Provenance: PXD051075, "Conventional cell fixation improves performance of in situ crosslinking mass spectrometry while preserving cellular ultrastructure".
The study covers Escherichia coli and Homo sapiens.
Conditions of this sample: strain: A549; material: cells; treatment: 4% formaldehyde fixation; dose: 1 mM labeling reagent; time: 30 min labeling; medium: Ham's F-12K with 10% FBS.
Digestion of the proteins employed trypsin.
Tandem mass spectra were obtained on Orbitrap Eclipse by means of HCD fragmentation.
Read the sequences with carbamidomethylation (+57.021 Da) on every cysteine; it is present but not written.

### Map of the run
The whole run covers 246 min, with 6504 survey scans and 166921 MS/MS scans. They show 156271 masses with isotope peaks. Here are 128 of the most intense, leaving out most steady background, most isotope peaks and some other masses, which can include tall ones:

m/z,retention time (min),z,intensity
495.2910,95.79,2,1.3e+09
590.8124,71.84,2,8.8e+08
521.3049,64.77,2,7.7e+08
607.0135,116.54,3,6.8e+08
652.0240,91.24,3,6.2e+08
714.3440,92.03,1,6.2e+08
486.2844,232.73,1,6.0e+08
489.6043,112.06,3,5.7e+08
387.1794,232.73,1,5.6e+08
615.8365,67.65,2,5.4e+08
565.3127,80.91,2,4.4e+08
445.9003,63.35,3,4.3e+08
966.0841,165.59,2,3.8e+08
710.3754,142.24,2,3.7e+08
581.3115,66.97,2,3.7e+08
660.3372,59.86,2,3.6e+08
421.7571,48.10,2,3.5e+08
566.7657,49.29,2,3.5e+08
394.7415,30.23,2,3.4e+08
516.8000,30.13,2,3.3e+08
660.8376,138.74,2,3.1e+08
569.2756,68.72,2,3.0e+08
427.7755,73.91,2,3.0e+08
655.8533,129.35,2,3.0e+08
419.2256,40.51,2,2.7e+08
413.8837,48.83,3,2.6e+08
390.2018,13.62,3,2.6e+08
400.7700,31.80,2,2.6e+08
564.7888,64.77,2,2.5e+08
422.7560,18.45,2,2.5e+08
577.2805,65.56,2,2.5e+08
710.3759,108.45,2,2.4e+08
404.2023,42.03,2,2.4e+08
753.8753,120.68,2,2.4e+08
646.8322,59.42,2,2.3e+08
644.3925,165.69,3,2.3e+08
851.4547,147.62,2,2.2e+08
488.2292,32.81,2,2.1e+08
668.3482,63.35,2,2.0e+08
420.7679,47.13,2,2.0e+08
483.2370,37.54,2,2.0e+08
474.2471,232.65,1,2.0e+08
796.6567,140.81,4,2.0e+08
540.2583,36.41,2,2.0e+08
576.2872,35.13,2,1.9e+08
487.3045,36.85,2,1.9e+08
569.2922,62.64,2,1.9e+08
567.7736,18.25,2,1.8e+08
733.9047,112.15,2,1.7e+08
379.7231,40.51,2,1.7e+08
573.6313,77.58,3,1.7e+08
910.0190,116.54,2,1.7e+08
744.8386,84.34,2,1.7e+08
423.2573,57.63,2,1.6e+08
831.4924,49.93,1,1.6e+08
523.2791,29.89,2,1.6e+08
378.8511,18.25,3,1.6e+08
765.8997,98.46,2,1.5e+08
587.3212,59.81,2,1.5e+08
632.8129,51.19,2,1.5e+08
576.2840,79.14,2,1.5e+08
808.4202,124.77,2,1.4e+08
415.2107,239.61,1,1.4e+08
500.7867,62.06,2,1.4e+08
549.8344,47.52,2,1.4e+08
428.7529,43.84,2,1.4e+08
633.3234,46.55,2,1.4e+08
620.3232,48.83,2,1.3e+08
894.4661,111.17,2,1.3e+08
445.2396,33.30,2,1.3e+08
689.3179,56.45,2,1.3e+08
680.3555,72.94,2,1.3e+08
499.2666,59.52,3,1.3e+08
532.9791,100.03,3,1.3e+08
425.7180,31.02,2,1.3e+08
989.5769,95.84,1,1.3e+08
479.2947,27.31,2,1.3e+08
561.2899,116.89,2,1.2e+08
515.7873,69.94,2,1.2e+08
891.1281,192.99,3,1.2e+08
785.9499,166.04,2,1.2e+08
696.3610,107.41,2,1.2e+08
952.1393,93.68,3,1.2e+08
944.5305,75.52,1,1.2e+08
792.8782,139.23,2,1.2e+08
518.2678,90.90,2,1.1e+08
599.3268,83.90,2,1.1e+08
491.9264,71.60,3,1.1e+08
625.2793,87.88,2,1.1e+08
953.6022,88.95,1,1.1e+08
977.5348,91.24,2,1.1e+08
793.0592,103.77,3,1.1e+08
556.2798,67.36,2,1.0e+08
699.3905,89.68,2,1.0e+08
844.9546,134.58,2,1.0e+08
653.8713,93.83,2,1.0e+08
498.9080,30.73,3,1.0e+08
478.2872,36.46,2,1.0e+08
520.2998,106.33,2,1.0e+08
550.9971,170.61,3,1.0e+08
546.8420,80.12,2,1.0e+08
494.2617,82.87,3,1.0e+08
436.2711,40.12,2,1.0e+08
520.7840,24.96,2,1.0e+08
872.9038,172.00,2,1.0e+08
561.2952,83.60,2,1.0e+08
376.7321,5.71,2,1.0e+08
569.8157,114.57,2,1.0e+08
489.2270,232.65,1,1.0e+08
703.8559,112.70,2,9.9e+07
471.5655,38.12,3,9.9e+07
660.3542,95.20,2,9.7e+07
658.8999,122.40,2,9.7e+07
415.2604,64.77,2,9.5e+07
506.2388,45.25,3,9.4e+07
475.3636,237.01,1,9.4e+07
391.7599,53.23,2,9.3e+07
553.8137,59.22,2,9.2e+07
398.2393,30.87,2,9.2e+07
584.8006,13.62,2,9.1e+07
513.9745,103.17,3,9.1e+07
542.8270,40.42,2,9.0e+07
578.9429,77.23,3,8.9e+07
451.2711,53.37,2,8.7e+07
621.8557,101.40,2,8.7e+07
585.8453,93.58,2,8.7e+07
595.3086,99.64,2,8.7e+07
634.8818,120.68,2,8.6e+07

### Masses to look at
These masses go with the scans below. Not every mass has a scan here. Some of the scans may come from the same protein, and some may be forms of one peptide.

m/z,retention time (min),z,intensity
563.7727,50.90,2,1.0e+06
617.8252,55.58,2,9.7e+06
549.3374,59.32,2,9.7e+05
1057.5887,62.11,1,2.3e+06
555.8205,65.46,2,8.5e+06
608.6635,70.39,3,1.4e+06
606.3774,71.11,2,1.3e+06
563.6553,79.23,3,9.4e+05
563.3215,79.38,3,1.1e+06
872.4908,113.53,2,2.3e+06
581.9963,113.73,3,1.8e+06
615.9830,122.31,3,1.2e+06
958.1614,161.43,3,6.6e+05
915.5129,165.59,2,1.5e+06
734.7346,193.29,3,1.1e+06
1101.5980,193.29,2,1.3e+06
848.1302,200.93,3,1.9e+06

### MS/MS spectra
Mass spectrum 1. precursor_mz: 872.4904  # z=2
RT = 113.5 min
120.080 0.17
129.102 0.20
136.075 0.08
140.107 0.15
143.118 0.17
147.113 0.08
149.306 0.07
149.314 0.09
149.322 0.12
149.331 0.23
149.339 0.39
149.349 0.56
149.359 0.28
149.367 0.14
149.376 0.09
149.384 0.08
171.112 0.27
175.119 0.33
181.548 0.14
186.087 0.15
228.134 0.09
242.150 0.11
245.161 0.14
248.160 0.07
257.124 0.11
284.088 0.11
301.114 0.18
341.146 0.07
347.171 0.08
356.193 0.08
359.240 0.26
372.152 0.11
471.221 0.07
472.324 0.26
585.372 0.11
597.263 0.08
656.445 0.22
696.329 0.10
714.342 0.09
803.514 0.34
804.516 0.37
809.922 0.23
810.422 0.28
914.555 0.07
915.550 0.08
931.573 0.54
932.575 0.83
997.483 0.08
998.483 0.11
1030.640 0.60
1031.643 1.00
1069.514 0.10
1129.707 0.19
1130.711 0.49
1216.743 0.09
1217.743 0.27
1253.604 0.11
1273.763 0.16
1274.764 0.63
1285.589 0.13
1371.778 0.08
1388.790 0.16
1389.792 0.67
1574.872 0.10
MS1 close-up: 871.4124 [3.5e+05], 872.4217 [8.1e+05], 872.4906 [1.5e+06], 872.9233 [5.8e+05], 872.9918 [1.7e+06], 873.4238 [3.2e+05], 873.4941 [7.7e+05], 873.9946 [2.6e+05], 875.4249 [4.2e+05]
Putative peptide: VAGQDGSVVQFK[Propionyl]IK[Propionyl]R
Confidence in the match: 90%
Next best: none
Source protein: Small ubiquitin-related modifier 2 (SUMO2, P61956) (or a close relative)
Identified fragments: immonium F (120.080) | a2 (143.118) | b2 (171.112) | y1 (175.119) | b3 (228.134) | internal AGQ (257.124) | internal GQD (301.114) | b4 (356.193) | y2 (359.240) | internal AGQD (372.152) | b5 (471.221) | y3 (472.324) | b7-H2O (597.263) | y4 (656.445) | b8-H2O (696.329) | b8 (714.342) | y5 (803.514) | y6 (931.573) | y7 (1030.640) | y8 (1129.707) | y9 (1216.743) | y10 (1273.763) | y11 (1388.790)

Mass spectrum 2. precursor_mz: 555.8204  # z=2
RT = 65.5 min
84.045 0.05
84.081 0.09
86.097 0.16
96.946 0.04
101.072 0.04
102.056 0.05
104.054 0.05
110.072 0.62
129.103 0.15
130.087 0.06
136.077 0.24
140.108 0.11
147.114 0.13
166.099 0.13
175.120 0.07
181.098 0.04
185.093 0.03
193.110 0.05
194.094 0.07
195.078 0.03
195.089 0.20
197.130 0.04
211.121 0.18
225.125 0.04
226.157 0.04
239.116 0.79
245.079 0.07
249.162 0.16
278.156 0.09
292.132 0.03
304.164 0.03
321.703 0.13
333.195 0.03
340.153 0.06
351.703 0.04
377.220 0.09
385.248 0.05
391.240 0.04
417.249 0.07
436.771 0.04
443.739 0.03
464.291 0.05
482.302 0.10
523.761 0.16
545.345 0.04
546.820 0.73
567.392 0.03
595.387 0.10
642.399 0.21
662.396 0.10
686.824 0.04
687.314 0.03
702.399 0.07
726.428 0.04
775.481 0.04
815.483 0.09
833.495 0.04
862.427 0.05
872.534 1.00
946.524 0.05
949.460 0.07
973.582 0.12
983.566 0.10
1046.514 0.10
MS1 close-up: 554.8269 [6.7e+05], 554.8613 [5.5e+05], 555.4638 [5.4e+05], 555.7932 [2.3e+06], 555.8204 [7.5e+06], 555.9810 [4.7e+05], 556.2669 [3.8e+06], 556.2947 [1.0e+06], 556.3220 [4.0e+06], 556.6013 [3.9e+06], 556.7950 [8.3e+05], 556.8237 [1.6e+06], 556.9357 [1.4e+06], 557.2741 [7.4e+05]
Putative peptide: HTPLSK[Propionyl]LMK
Confidence in the match: 90%
Next best: none
Source protein: Small ubiquitin-related modifier 2 (SUMO2, P61956) (or a close relative)
Identified fragments: immonium K-NH3 (84.081) | immonium L/I (86.097) | immonium M (104.054) | immonium H (110.072) | y1-H2O (129.103) | y1-NH3 (130.087) | y1 (147.114) | a2 (211.121) | b2 (239.116) | y2 (278.156) | b6-H2O^2 (351.703) | internal LSK[Propionyl] (385.248) | y3 (391.240) | b7^2 (417.249) | y7^2 (436.771) | internal PLSK[Propionyl] (482.302) | p-H2O^2 (546.820) | internal PLSK[Propionyl]L (595.387) | y5 (662.396) | b6-H2O (702.399) | internal PLSK[Propionyl]LM (726.428) | y6 (775.481) | b7-H2O (815.483) | b7 (833.495) | y7 (872.534) | b8-H2O (946.524) | y8 (973.582)

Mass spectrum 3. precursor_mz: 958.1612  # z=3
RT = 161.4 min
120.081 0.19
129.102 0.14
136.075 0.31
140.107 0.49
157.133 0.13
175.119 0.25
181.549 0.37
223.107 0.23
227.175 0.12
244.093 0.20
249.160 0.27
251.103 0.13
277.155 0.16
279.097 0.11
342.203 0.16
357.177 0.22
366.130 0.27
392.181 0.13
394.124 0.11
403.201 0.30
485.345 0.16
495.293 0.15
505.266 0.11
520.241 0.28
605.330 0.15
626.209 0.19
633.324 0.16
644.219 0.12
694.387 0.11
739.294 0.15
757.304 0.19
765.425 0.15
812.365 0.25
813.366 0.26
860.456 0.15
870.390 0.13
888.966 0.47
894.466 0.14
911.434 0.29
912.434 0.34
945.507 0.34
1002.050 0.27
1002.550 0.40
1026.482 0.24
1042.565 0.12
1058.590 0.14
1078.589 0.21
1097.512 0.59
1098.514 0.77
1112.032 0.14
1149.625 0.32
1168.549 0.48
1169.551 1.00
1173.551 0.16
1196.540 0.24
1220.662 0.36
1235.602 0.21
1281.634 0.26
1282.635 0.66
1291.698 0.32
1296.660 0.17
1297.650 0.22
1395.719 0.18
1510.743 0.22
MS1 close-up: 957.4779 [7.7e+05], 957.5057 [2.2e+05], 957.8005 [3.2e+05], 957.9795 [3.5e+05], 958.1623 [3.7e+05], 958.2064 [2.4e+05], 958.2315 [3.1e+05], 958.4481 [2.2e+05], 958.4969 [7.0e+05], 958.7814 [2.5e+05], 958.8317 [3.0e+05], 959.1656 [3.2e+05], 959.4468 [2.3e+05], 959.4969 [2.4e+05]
Putative peptide: SYDYDLIIIGGGSGGLAAAK[Propionyl]EAAQYGKK
Confidence in the match: 90%
Next best: none
Source protein: Thioredoxin reductase 1, cytoplasmic (TXNRD1, Q16881)
Identified fragments: y1-H2O (129.102) | immonium Y (136.075) | a2 (223.107) | b2 (251.103) | internal DLI (342.203) | b3 (366.130) | internal YDL (392.181) | internal DYD (394.124) | y4 (495.293) | internal YDLI (505.266) | b5-H2O (626.209) | b5 (644.219) | y6 (694.387) | b6-H2O (739.294) | b6 (757.304) | y7 (765.425) | y18^2 (860.456) | b7 (870.390) | y19^2 (888.966) | y8 (894.466) | y20^2 (945.507) | y21^2 (1002.050) | y21^2 isotope (1002.550) | y22^2 (1058.590) | y9 (1078.589) | y10 (1149.625) | y11 (1220.662) | y12 (1291.698)

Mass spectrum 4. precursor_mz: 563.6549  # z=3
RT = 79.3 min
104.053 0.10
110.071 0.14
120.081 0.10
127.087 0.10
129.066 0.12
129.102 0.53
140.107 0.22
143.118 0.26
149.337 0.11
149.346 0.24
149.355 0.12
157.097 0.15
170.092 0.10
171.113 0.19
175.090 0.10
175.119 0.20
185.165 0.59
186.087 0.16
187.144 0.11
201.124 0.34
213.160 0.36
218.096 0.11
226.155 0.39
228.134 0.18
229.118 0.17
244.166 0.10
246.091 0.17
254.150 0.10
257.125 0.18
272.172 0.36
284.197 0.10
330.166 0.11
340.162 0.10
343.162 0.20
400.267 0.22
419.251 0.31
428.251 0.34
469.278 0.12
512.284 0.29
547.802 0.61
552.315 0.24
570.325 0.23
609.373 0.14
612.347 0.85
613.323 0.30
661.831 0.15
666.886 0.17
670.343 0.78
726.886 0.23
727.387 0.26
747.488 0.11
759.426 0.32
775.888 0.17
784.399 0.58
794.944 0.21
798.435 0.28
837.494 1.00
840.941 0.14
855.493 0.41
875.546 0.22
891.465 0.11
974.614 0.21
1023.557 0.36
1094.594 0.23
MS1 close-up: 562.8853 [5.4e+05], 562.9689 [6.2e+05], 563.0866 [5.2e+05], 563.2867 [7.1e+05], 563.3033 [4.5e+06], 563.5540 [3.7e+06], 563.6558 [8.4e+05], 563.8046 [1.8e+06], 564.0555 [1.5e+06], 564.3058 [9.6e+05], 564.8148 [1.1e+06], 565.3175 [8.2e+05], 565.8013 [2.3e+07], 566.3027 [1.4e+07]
Putative peptide: VAGQDGSVVQFKIK[Propionyl]R selected as M+1
Confidence in the match: 20%
Next best: VAGQDGSVVQFK[Propionyl]IKR selected as M+1 (20%)
Source protein: Small ubiquitin-related modifier 2 (SUMO2, P61956) (or a close relative), if the peptide is right
Identified fragments for the first candidate: immonium F (120.081) | a2 (143.118) | b2 (171.113) | y1 (175.119) | b3 (228.134) | y10^2 (609.373) | y11^2 (666.886) | y5 (747.488) | y13^2 (759.426) | y14^2 (794.944) | y6 (875.546) | y7 (974.614)

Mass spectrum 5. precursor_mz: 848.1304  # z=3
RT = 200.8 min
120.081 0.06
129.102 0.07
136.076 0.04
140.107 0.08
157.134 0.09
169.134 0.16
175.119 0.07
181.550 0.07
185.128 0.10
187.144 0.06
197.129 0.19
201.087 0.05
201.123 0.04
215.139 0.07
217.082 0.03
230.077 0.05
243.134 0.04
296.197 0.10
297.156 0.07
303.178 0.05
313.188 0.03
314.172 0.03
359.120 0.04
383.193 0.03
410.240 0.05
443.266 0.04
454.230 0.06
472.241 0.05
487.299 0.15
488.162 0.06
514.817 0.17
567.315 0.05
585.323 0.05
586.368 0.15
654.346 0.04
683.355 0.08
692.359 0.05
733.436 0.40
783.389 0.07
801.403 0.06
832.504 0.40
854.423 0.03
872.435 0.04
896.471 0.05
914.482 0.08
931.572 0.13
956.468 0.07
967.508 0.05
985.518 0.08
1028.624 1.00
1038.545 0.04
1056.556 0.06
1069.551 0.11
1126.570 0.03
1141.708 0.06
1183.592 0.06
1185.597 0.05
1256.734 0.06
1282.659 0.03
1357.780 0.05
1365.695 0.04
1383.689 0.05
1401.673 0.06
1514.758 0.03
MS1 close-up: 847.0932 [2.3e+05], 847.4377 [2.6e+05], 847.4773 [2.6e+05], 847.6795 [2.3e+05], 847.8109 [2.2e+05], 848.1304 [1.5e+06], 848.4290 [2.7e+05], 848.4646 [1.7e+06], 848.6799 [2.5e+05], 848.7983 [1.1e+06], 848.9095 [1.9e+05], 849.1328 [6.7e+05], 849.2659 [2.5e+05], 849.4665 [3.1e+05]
Putative peptide: ALEGTLSELAAETDLPVVFVK[Propionyl]QR
Confidence in the match: 90%
Next best: none
Source protein: Thioredoxin reductase 1, cytoplasmic (TXNRD1, Q16881)
Identified fragments: immonium F (120.081) | a2 (157.134) | internal PV-CO (169.134) | y1 (175.119) | b2 (185.128) | internal TL-CO (187.144) | internal PV (197.129) | internal AE (201.087) | internal LS (201.123) | internal TL (215.139) | internal SE (217.082) | internal LE (243.134) | internal PVV (296.197) | y2 (303.178) | internal K[Propionyl]Q (313.188) | b3 (314.172) | internal PVVF (443.266) | b5-H2O (454.230) | b5 (472.241) | y3 (487.299) | y8^2 (514.817) | b6-H2O (567.315) | b6 (585.323) | y4 (586.368) | b7-H2O (654.346) | y5 (733.436) | b8-H2O (783.389) | b8 (801.403) | y6 (832.504) | b9-H2O (896.471) | b9 (914.482) | y7 (931.572) | b10-H2O (967.508) | b10 (985.518) | y8 (1028.624) | b11-H2O (1038.545) | b11 (1056.556) | y9 (1141.708) | b12 (1185.597) | y10 (1256.734) | y11 (1357.780) | b14 (1401.673) | b15 (1514.758)

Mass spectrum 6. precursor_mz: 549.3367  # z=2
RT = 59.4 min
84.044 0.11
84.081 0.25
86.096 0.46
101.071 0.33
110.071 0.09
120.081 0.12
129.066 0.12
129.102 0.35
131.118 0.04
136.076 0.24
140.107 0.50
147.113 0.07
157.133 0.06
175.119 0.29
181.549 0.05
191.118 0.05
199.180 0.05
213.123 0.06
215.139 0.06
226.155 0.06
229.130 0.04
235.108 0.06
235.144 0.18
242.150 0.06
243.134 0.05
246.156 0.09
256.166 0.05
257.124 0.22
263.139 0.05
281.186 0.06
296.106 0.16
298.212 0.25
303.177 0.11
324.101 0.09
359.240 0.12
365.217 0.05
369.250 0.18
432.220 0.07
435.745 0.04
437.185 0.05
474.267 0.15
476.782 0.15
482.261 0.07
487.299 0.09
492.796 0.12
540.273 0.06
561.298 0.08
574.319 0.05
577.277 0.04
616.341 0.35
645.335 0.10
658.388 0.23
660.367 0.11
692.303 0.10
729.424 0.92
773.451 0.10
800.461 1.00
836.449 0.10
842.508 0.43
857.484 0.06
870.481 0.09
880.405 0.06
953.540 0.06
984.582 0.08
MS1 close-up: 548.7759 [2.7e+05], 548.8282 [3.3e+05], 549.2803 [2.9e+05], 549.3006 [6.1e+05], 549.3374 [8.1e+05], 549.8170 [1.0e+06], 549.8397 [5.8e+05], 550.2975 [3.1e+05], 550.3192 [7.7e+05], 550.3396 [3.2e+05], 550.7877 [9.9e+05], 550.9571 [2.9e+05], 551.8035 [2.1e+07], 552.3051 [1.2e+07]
Putative peptide: K[Propionyl]LALALQER
Confidence in the match: 80%
Next best: none
Source protein: Nesprin-1 (SYNE1, Q8NF91), if the peptide is right
Identified fragments: immonium E-H2O (84.044) | immonium L/I (86.096) | immonium Q (101.071) | a1 (157.133) | y1 (175.119) | internal ALA (256.166) | b2-NH3 (281.186) | b2 (298.212) | y6^2 (365.217) | b3 (369.250) | y3 (432.220) | y5 (616.341) | y6 (729.424) | y7 (800.461)

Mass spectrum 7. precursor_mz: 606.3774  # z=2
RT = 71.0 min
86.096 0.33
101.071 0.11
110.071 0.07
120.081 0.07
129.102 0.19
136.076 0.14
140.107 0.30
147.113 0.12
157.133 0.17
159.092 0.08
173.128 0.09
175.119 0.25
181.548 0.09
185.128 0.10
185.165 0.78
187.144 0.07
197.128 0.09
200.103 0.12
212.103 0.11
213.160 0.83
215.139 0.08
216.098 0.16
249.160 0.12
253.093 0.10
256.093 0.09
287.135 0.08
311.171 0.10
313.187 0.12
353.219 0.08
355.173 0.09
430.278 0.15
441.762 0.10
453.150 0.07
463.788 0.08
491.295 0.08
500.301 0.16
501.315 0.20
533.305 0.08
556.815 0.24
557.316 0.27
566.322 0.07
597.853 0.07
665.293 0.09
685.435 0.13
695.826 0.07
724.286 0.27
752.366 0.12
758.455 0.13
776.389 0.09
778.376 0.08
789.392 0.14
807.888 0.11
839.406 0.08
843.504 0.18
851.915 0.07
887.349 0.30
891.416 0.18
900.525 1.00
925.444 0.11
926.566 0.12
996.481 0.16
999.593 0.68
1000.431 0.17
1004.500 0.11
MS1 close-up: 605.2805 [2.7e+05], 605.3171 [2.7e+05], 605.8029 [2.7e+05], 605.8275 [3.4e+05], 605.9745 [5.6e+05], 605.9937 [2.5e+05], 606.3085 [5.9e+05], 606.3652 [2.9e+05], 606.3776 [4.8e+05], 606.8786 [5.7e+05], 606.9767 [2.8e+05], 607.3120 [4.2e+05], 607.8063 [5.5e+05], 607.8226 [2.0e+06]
Putative peptide: VLVGGTK[Propionyl]AGVVR
Confidence in the match: 90%
Next best: none
Source protein: CAP-Gly domain-containing linker protein 1 (CLIP1, P30622)
Identified fragments: immonium L/I (86.096) | y1 (175.119) | a2 (185.165) | b2 (213.160) | internal GGT (216.098) | internal K[Propionyl]AG (313.187) | y4 (430.278) | y9-H2O^2 (441.762) | y10-H2O^2 (491.295) | y10^2 (500.301) | y5 (501.315) | y6 (685.435) | y8 (843.504) | y9 (900.525) | y10 (999.593)

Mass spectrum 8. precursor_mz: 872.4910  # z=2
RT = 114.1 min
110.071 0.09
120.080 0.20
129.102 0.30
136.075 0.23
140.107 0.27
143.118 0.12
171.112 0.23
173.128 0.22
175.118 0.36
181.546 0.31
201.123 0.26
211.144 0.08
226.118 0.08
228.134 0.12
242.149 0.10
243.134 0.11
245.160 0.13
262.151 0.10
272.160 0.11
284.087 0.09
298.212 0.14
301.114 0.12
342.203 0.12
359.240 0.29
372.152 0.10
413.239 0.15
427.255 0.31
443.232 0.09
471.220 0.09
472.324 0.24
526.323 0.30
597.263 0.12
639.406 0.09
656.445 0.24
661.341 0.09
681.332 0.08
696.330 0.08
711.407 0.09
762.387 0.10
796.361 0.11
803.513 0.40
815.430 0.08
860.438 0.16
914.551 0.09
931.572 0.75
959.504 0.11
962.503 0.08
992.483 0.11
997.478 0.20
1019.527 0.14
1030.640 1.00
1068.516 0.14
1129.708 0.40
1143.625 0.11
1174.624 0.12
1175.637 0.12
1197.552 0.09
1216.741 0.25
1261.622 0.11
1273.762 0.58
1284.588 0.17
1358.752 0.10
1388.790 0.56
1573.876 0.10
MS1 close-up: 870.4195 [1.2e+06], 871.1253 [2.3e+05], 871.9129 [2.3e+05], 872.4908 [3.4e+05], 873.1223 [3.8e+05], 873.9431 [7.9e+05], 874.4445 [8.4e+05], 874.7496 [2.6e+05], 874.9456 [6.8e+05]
Same precursor as scan 1. Recurring here: that scan's y4, y5, y6, y7, y8, y9, y10 and y11.
Putative peptide: VAGQDGSVVQFK[Propionyl]IK[Propionyl]R
Confidence in the match: 90%
Next best: none
Source protein: Small ubiquitin-related modifier 2 (SUMO2, P61956) (or a close relative)
Identified fragments: immonium F (120.080) | a2 (143.118) | b2 (171.112) | y1 (175.118) | b3 (228.134) | internal K[Propionyl]I (298.212) | internal GQD (301.114) | y2 (359.240) | internal AGQD (372.152) | b5 (471.220) | y3 (472.324) | b7-H2O (597.263) | y4 (656.445) | b8-H2O (696.330) | y5 (803.513) | y6-NH3 (914.551) | y6 (931.572) | y7 (1030.640) | y8 (1129.708) | y9 (1216.741) | y10 (1273.762) | y11 (1388.790) | y13 (1573.876)

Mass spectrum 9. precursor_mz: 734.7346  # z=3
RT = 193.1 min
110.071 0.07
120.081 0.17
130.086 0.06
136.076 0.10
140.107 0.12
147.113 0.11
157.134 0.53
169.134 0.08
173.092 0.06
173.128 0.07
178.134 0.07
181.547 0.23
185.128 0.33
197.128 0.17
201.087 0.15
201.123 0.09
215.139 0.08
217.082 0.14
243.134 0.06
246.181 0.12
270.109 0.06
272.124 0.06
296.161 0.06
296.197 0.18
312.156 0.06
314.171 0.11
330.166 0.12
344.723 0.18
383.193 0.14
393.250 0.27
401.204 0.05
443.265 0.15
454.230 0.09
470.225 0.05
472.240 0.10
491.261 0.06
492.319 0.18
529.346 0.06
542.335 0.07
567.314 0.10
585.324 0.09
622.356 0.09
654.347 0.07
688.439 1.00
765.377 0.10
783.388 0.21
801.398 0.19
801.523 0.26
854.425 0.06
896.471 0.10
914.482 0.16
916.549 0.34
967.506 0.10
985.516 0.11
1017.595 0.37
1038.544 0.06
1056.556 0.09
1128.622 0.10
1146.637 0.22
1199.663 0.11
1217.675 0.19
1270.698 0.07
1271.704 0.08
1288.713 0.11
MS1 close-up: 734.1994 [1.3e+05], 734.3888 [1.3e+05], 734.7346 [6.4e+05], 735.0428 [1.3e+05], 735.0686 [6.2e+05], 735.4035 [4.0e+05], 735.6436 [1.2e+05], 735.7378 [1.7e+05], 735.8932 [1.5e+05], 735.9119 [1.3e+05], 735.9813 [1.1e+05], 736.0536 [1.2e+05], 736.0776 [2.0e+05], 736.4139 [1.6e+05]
Against scan 5, this peptide measures about 340.19 Da lighter. The peaks in common include scan 5's b2, b3, b5, b6, b8, b9, b10 and b11. Shifted by that mass: that scan's y3 to 147.113 (y1 here), y4 to 246.181 (y2 here), y5 to 393.250 (y3 here), y6 to 492.319 (y4 here), y8 to 688.439 (y6 here).
Putative peptide: ALEGTLSELAAETDLPVVFVK
Confidence in the match: 99%
Next best: none
Source protein: Thioredoxin reductase 1, cytoplasmic (TXNRD1, Q16881)
Identified fragments: immonium F (120.081) | y1-NH3 (130.086) | y1 (147.113) | a2 (157.134) | internal AE-CO (173.092) | internal LS-CO (173.128) | b2 (185.128) | y3^2 (197.128) | internal AE (201.087) | internal LS (201.123) | internal TL (215.139) | internal SE (217.082) | internal LE (243.134) | y2 (246.181) | internal AAE (272.124) | b3-H2O (296.161) | y5^2 (296.197) | internal LSE-H2O (312.156) | b3 (314.171) | internal LSE (330.166) | y6^2 (344.723) | y3 (393.250) | internal LEGT (401.204) | internal PVVF (443.265) | b5-H2O (454.230) | b5 (472.240) | y4 (492.319) | internal PVVFV (542.335) | b6-H2O (567.314) | b6 (585.324) | b7-H2O (654.347) | y6 (688.439) | b8-H2O (783.388) | b8 (801.398) | y7 (801.523) | b9-H2O (896.471) | b9 (914.482) | y8 (916.549) | b10-H2O (967.506) | b10 (985.516) | y9 (1017.595) | b11-H2O (1038.544) | b11 (1056.556) | y10-H2O (1128.622) | y10 (1146.637) | y11-H2O (1199.663) | y11 (1217.675) | y12-H2O (1270.698) | y12-H2O isotope (1271.704) | y12 (1288.713)

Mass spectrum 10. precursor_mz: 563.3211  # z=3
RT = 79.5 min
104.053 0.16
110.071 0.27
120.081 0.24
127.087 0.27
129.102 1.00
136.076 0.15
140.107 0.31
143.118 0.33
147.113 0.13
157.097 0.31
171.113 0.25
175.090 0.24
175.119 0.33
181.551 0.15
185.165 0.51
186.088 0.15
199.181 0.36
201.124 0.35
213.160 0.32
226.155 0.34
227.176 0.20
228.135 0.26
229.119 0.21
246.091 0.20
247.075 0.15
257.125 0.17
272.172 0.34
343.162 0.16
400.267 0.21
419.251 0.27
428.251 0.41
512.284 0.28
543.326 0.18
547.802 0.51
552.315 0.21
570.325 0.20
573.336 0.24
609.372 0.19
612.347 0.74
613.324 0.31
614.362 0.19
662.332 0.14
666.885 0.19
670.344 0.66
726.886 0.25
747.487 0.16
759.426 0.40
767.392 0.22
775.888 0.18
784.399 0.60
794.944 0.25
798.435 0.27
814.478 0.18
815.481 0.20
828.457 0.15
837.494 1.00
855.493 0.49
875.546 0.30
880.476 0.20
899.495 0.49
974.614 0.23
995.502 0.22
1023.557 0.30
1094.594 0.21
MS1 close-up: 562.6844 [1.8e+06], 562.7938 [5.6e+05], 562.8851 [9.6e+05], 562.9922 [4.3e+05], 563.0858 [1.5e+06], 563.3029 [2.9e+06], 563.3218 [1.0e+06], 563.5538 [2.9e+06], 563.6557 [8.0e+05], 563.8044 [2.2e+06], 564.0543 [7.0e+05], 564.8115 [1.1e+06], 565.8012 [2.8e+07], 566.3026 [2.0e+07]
Putative peptide: VAGQDGSVVQFKIK[Propionyl]R
Confidence in the match: 50%
Next best: VAGQDGSVVQFK[Propionyl]IKR (40%)
Source protein: Small ubiquitin-related modifier 2 (SUMO2, P61956) (or a close relative)
Identified fragments for the first candidate: immonium F (120.081) | a2 (143.118) | b2 (171.113) | y1 (175.119) | b3 (228.135) | y10^2 (609.372) | y11^2 (666.885) | y5 (747.487) | y13^2 (759.426) | y14^2 (794.944) | y6 (875.546) | y7 (974.614)

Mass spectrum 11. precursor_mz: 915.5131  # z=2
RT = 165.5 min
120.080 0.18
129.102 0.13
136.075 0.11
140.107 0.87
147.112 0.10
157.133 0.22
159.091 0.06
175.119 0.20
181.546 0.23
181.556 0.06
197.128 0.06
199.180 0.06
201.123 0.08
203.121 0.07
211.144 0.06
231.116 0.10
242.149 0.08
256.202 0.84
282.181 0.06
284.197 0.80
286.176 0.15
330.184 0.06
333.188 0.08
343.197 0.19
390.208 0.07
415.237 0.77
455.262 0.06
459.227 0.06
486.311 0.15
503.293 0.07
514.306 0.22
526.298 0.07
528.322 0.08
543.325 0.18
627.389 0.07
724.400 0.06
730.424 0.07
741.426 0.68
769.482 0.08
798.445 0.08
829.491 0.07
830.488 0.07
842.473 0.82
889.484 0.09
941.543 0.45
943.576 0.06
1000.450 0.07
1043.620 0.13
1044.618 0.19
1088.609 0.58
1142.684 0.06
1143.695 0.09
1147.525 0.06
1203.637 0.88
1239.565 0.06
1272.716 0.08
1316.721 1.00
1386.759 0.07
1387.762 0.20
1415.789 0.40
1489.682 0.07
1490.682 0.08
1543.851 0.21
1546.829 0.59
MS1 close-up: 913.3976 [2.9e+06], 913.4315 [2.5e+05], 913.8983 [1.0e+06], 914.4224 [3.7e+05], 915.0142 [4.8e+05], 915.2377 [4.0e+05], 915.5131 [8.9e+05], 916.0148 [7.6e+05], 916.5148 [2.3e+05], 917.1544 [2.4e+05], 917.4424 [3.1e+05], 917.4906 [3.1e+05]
Putative peptide: K[Propionyl]VMVLDFVTPTPLGTR
Confidence in the match: 85%
Next best: none
Source protein: Thioredoxin reductase 1, cytoplasmic (TXNRD1, Q16881)
Identified fragments: immonium F (120.080) | a1 (157.133) | y1 (175.119) | internal VT (201.123) | internal VM-CO (203.121) | internal PL (211.144) | internal VM (231.116) | a2 (256.202) | b2 (284.197) | internal VMV (330.184) | y3 (333.188) | b3 (415.237) | internal MVLD (459.227) | a4 (486.311) | b4 (514.306) | y5-NH3 (526.298) | y5 (543.325) | b5 (627.389) | b6-H2O (724.400) | y7 (741.426) | y8 (842.473) | b7 (889.484) | y9 (941.543) | y10 (1088.609) | y11 (1203.637) | y12 (1316.721) | y13 (1415.789) | y14 (1546.829)

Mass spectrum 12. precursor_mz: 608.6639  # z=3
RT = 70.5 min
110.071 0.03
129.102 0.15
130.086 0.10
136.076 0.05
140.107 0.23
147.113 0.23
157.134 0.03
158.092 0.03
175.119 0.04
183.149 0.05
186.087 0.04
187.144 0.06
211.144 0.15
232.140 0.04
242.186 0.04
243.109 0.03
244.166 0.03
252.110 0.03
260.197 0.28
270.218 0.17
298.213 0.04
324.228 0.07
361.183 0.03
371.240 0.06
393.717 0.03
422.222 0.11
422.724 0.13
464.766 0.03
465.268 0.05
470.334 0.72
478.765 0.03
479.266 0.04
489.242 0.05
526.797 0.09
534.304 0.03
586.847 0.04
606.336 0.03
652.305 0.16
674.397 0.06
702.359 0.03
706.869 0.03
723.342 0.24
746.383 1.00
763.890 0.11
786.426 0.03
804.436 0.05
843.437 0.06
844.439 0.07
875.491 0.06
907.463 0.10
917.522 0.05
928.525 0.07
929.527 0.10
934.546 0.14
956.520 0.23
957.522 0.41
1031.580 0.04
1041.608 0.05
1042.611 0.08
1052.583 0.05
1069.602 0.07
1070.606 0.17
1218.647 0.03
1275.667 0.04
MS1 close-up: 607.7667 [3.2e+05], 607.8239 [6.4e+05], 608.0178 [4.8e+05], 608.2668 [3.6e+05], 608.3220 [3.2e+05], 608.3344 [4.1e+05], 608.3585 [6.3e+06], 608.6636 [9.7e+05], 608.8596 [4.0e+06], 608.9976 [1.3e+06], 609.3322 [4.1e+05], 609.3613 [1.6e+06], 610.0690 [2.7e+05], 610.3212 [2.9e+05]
Putative peptide: K[Propionyl]IGGHGPTLK[Propionyl]AYQEGR
Confidence in the match: 85%
Next best: none
Source protein: Thioredoxin reductase 1, cytoplasmic (TXNRD1, Q16881)
Identified fragments: immonium H (110.071) | immonium Y (136.076) | a1 (157.134) | y1-NH3 (158.092) | y1 (175.119) | y2 (232.140) | internal GGH (252.110) | a2 (270.218) | b2 (298.213) | y3 (361.183) | b8-H2O^2 (393.717) | y4 (489.242) | b11^2 (586.847) | b6 (606.336) | y5 (652.305) | y12^2 (706.869) | y6 (723.342) | y14^2 (763.890) | b8-H2O (786.426) | b8 (804.436) | y7 (907.463) | b9 (917.522) | y10 (1218.647) | y11 (1275.667)

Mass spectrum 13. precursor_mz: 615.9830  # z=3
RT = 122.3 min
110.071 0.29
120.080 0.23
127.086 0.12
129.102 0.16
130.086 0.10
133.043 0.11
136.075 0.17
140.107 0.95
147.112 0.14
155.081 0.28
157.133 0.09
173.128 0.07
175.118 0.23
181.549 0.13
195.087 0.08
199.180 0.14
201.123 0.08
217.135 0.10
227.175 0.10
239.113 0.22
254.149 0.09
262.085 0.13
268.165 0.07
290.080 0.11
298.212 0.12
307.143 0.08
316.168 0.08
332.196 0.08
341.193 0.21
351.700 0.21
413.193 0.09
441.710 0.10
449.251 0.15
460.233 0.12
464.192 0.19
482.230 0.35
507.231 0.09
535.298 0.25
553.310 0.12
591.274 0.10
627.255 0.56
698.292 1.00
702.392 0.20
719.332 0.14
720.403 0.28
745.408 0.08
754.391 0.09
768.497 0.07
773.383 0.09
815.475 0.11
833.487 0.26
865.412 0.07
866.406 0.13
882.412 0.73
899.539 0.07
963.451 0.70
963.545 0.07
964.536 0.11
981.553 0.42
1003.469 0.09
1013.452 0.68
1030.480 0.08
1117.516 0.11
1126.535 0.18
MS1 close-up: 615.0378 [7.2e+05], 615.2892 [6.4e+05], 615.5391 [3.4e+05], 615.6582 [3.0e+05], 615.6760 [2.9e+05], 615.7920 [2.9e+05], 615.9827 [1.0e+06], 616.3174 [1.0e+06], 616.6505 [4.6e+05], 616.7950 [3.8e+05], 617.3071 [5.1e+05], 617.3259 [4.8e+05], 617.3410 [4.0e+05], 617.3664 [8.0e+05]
Relative to scan 2, the neutral mass is about 735.30 Da heavier. Recurring here: scan 2's b2 and b7. Shifted by that mass: that scan's y1 to 882.412 (y6 here), y2 to 1013.452 (y7 here), y3 to 1126.535 (y8 here).
Putative peptide: HTPLSK[Propionyl]LMK[Propionyl]AYCER
Confidence in the match: 90%
Next best: none
Source protein: Small ubiquitin-related modifier 2 (SUMO2, P61956) (or a close relative)
Identified fragments: immonium H (110.071) | immonium C(cam) (133.043) | immonium Y (136.075) | internal LS-CO (173.128) | y1 (175.118) | internal LS (201.123) | b2 (239.113) | internal CE-CO (262.085) | internal CE (290.080) | internal K[Propionyl]L (298.212) | internal MK[Propionyl] (316.168) | b6-H2O^2 (351.700) | y6^2 (441.710) | b4 (449.251) | y3 (464.192) | y7^2 (507.231) | y4 (627.255) | y5 (698.292) | b6-H2O (702.392) | b6 (720.403) | b7-H2O (815.475) | b7 (833.487) | y6 (882.412) | b8 (964.536) | y7 (1013.452) | y8 (1126.535)

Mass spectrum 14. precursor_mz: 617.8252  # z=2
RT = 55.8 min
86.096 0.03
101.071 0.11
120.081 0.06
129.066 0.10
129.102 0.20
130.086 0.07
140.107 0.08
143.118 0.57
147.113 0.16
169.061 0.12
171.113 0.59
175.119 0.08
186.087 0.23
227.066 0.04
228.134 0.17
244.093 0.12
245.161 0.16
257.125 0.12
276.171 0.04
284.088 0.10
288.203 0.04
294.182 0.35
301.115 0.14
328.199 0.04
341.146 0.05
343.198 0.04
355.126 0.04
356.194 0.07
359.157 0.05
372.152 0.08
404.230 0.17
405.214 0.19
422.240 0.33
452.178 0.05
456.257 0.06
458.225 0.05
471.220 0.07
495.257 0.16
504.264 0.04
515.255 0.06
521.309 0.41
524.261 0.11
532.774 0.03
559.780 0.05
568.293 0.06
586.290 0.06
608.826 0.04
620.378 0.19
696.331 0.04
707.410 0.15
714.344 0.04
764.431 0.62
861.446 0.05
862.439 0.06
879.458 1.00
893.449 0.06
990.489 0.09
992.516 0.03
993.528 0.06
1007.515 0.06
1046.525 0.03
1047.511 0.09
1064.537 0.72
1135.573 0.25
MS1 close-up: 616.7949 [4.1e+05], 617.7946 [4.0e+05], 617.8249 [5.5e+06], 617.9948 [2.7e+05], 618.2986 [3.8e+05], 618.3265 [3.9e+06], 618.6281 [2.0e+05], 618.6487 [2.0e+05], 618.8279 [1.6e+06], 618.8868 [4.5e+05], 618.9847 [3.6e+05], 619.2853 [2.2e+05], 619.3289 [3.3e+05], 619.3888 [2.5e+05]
Compared with scan 1, this peptide measures about 509.33 Da lighter. Shared peaks include that scan's b2, b3, b4, b5 and b8. Moved by the same mass: that scan's y4 to 147.113 (y1 here), y5 to 294.182 (y2 here), y6 to 422.240 (y3 here), y7 to 521.309 (y4 here), y8 to 620.378 (y5 here).
Putative peptide: VAGQDGSVVQFK
Confidence in the match: 99%
Next best: none
Source protein: Small ubiquitin-related modifier 2 (SUMO2, P61956) (or a close relative)
Identified fragments: immonium Q (101.071) | immonium F (120.081) | internal AG (129.066) | y1-H2O (129.102) | y1-NH3 (130.086) | a2 (143.118) | y1 (147.113) | b2 (171.113) | internal GQ (186.087) | b3 (228.134) | internal QD (244.093) | internal AGQ (257.125) | y2-H2O (276.171) | y2 (294.182) | internal GQD (301.115) | a4 (328.199) | internal GSVV (343.198) | b4 (356.194) | internal DGSV (359.157) | internal AGQD (372.152) | y3-H2O (404.230) | y3-NH3 (405.214) | y3 (422.240) | b5 (471.220) | y9-H2O^2 (495.257) | y9^2 (504.264) | y4 (521.309) | y10-NH3^2 (524.261) | y10^2 (532.774) | y11-NH3^2 (559.780) | y11^2 (568.293) | p-H2O^2 (608.826) | y5 (620.378) | b8-H2O (696.331) | y6 (707.410) | b8 (714.344) | y7 (764.431) | y8-H2O (861.446) | y8-NH3 (862.439) | y8 (879.458) | y9-NH3 (990.489) | y9 (1007.515) | y10-H2O (1046.525) | y10-NH3 (1047.511) | y10 (1064.537) | y11 (1135.573)

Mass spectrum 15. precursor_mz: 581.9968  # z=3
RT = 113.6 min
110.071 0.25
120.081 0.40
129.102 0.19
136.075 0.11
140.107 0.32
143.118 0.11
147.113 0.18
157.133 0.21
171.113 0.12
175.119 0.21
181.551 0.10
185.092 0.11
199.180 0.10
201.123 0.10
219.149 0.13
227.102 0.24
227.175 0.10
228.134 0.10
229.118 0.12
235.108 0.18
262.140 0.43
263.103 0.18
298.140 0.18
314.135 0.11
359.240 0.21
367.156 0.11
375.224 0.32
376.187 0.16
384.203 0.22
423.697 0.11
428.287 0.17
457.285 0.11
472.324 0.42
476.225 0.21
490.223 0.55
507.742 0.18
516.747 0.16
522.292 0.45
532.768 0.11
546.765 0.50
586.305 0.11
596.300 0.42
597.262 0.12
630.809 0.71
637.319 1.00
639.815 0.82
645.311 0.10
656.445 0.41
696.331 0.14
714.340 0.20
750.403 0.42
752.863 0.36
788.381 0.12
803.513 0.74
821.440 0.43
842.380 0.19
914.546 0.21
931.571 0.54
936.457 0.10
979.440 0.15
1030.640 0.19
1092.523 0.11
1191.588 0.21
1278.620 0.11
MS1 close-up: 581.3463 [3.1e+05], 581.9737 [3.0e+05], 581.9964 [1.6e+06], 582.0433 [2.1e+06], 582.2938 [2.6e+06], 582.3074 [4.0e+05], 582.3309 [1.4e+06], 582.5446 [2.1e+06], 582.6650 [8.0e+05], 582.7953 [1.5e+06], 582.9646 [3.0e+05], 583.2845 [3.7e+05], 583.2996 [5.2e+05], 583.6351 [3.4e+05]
Same neutral mass as scan 8, in a different charge state. Recurring here: scan 8's b3, y1, y2, y3, y4, y5, y6 and y7.
Putative peptide: VAGQDGSVVQFK[Propionyl]IK[Propionyl]R
Confidence in the match: 90%
Next best: none
Source protein: Small ubiquitin-related modifier 2 (SUMO2, P61956) (or a close relative)
Identified fragments: immonium F (120.081) | a2 (143.118) | b2 (171.113) | y1 (175.119) | b3 (228.134) | y2 (359.240) | y3 (472.324) | b7-H2O (597.262) | y4 (656.445) | b8-H2O (696.331) | b8 (714.340) | y5 (803.513) | y6-NH3 (914.546) | y6 (931.571) | y7 (1030.640)

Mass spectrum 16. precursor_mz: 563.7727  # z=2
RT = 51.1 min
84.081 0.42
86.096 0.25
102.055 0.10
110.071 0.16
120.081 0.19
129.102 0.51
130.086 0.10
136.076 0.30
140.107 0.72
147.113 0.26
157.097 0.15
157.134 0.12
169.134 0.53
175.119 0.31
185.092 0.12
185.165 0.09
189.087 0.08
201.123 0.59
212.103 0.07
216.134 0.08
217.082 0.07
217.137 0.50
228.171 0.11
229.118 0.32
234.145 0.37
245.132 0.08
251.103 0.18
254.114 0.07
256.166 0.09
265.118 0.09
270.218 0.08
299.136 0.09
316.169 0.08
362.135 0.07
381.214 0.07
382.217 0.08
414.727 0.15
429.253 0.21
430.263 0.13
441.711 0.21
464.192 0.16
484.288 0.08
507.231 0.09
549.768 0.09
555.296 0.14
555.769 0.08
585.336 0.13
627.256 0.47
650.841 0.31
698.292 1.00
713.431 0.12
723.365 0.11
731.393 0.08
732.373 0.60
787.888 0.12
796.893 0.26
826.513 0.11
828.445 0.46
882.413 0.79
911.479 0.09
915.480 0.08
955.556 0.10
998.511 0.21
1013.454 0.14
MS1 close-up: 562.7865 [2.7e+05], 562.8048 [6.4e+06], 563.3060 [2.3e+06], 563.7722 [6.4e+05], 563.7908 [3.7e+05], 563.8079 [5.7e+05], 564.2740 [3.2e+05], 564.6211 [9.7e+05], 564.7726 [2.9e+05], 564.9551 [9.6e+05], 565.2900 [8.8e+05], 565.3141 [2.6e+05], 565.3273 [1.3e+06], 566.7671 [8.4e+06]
Relative to scan 13, the neutral mass is about 719.40 Da lighter. Shared peaks include scan 13's y1, y3, y4, y5, y6, y6^2, y7 and y7^2.
Putative peptide: LMK[Propionyl]AYCER
Confidence in the match: 90%
Next best: none
Source protein: Small ubiquitin-related modifier 2 (SUMO2, P61956) (or a close relative)
Identified fragments: immonium L/I (86.096) | immonium E (102.055) | immonium Y (136.076) | y1 (175.119) | a2 (217.137) | b2 (245.132) | b3 (429.253) | y6^2 (441.711) | y3 (464.192) | y7^2 (507.231) | y4 (627.256) | y5 (698.292) | y6 (882.413) | y7 (1013.454)

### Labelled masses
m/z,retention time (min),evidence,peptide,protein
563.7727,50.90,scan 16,LMK[Propionyl]AYCER,SUMO2 (or a close relative)
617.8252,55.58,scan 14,VAGQDGSVVQFK,SUMO2 (or a close relative)
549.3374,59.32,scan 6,K[Propionyl]LALALQER (uncertain),"SYNE1, if the peptide is right"
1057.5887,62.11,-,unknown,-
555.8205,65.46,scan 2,HTPLSK[Propionyl]LMK,SUMO2 (or a close relative)
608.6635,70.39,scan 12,K[Propionyl]IGGHGPTLK[Propionyl]AYQEGR,TXNRD1
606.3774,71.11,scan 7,VLVGGTK[Propionyl]AGVVR,CLIP1
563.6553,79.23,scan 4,VAGQDGSVVQFKIK[Propionyl]R selected as M+1 (only a guess),"SUMO2 (or a close relative), if the peptide is right"
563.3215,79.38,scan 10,VAGQDGSVVQFKIK[Propionyl]R (site uncertain),SUMO2 (or a close relative)
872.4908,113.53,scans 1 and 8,VAGQDGSVVQFK[Propionyl]IK[Propionyl]R,SUMO2 (or a close relative)
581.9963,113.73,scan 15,VAGQDGSVVQFK[Propionyl]IK[Propionyl]R,SUMO2 (or a close relative)
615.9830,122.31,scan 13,HTPLSK[Propionyl]LMK[Propionyl]AYCER,SUMO2 (or a close relative)
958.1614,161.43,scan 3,SYDYDLIIIGGGSGGLAAAK[Propionyl]EAAQYGKK,TXNRD1
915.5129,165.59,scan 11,K[Propionyl]VMVLDFVTPTPLGTR,TXNRD1
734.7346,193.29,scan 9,ALEGTLSELAAETDLPVVFVK,TXNRD1
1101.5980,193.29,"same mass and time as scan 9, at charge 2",ALEGTLSELAAETDLPVVFVK,TXNRD1
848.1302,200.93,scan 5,ALEGTLSELAAETDLPVVFVK[Propionyl]QR,TXNRD1

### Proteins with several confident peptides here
- Scans 1, 2, 8, 10, 13, 14, 15 and 16: 5 peptides of Small ubiquitin-related modifier 2 (SUMO2, P61956). These scans cover residues 22-50 of its 95 residues. Each could also come from a close relative. Scan 4 may belong here too.
- Scans 3, 5, 9, 11 and 12: 5 peptides of Thioredoxin reductase 1, cytoplasmic (TXNRD1, Q16881). These scans cover residues 106-144 and 160-202 of its 649 residues.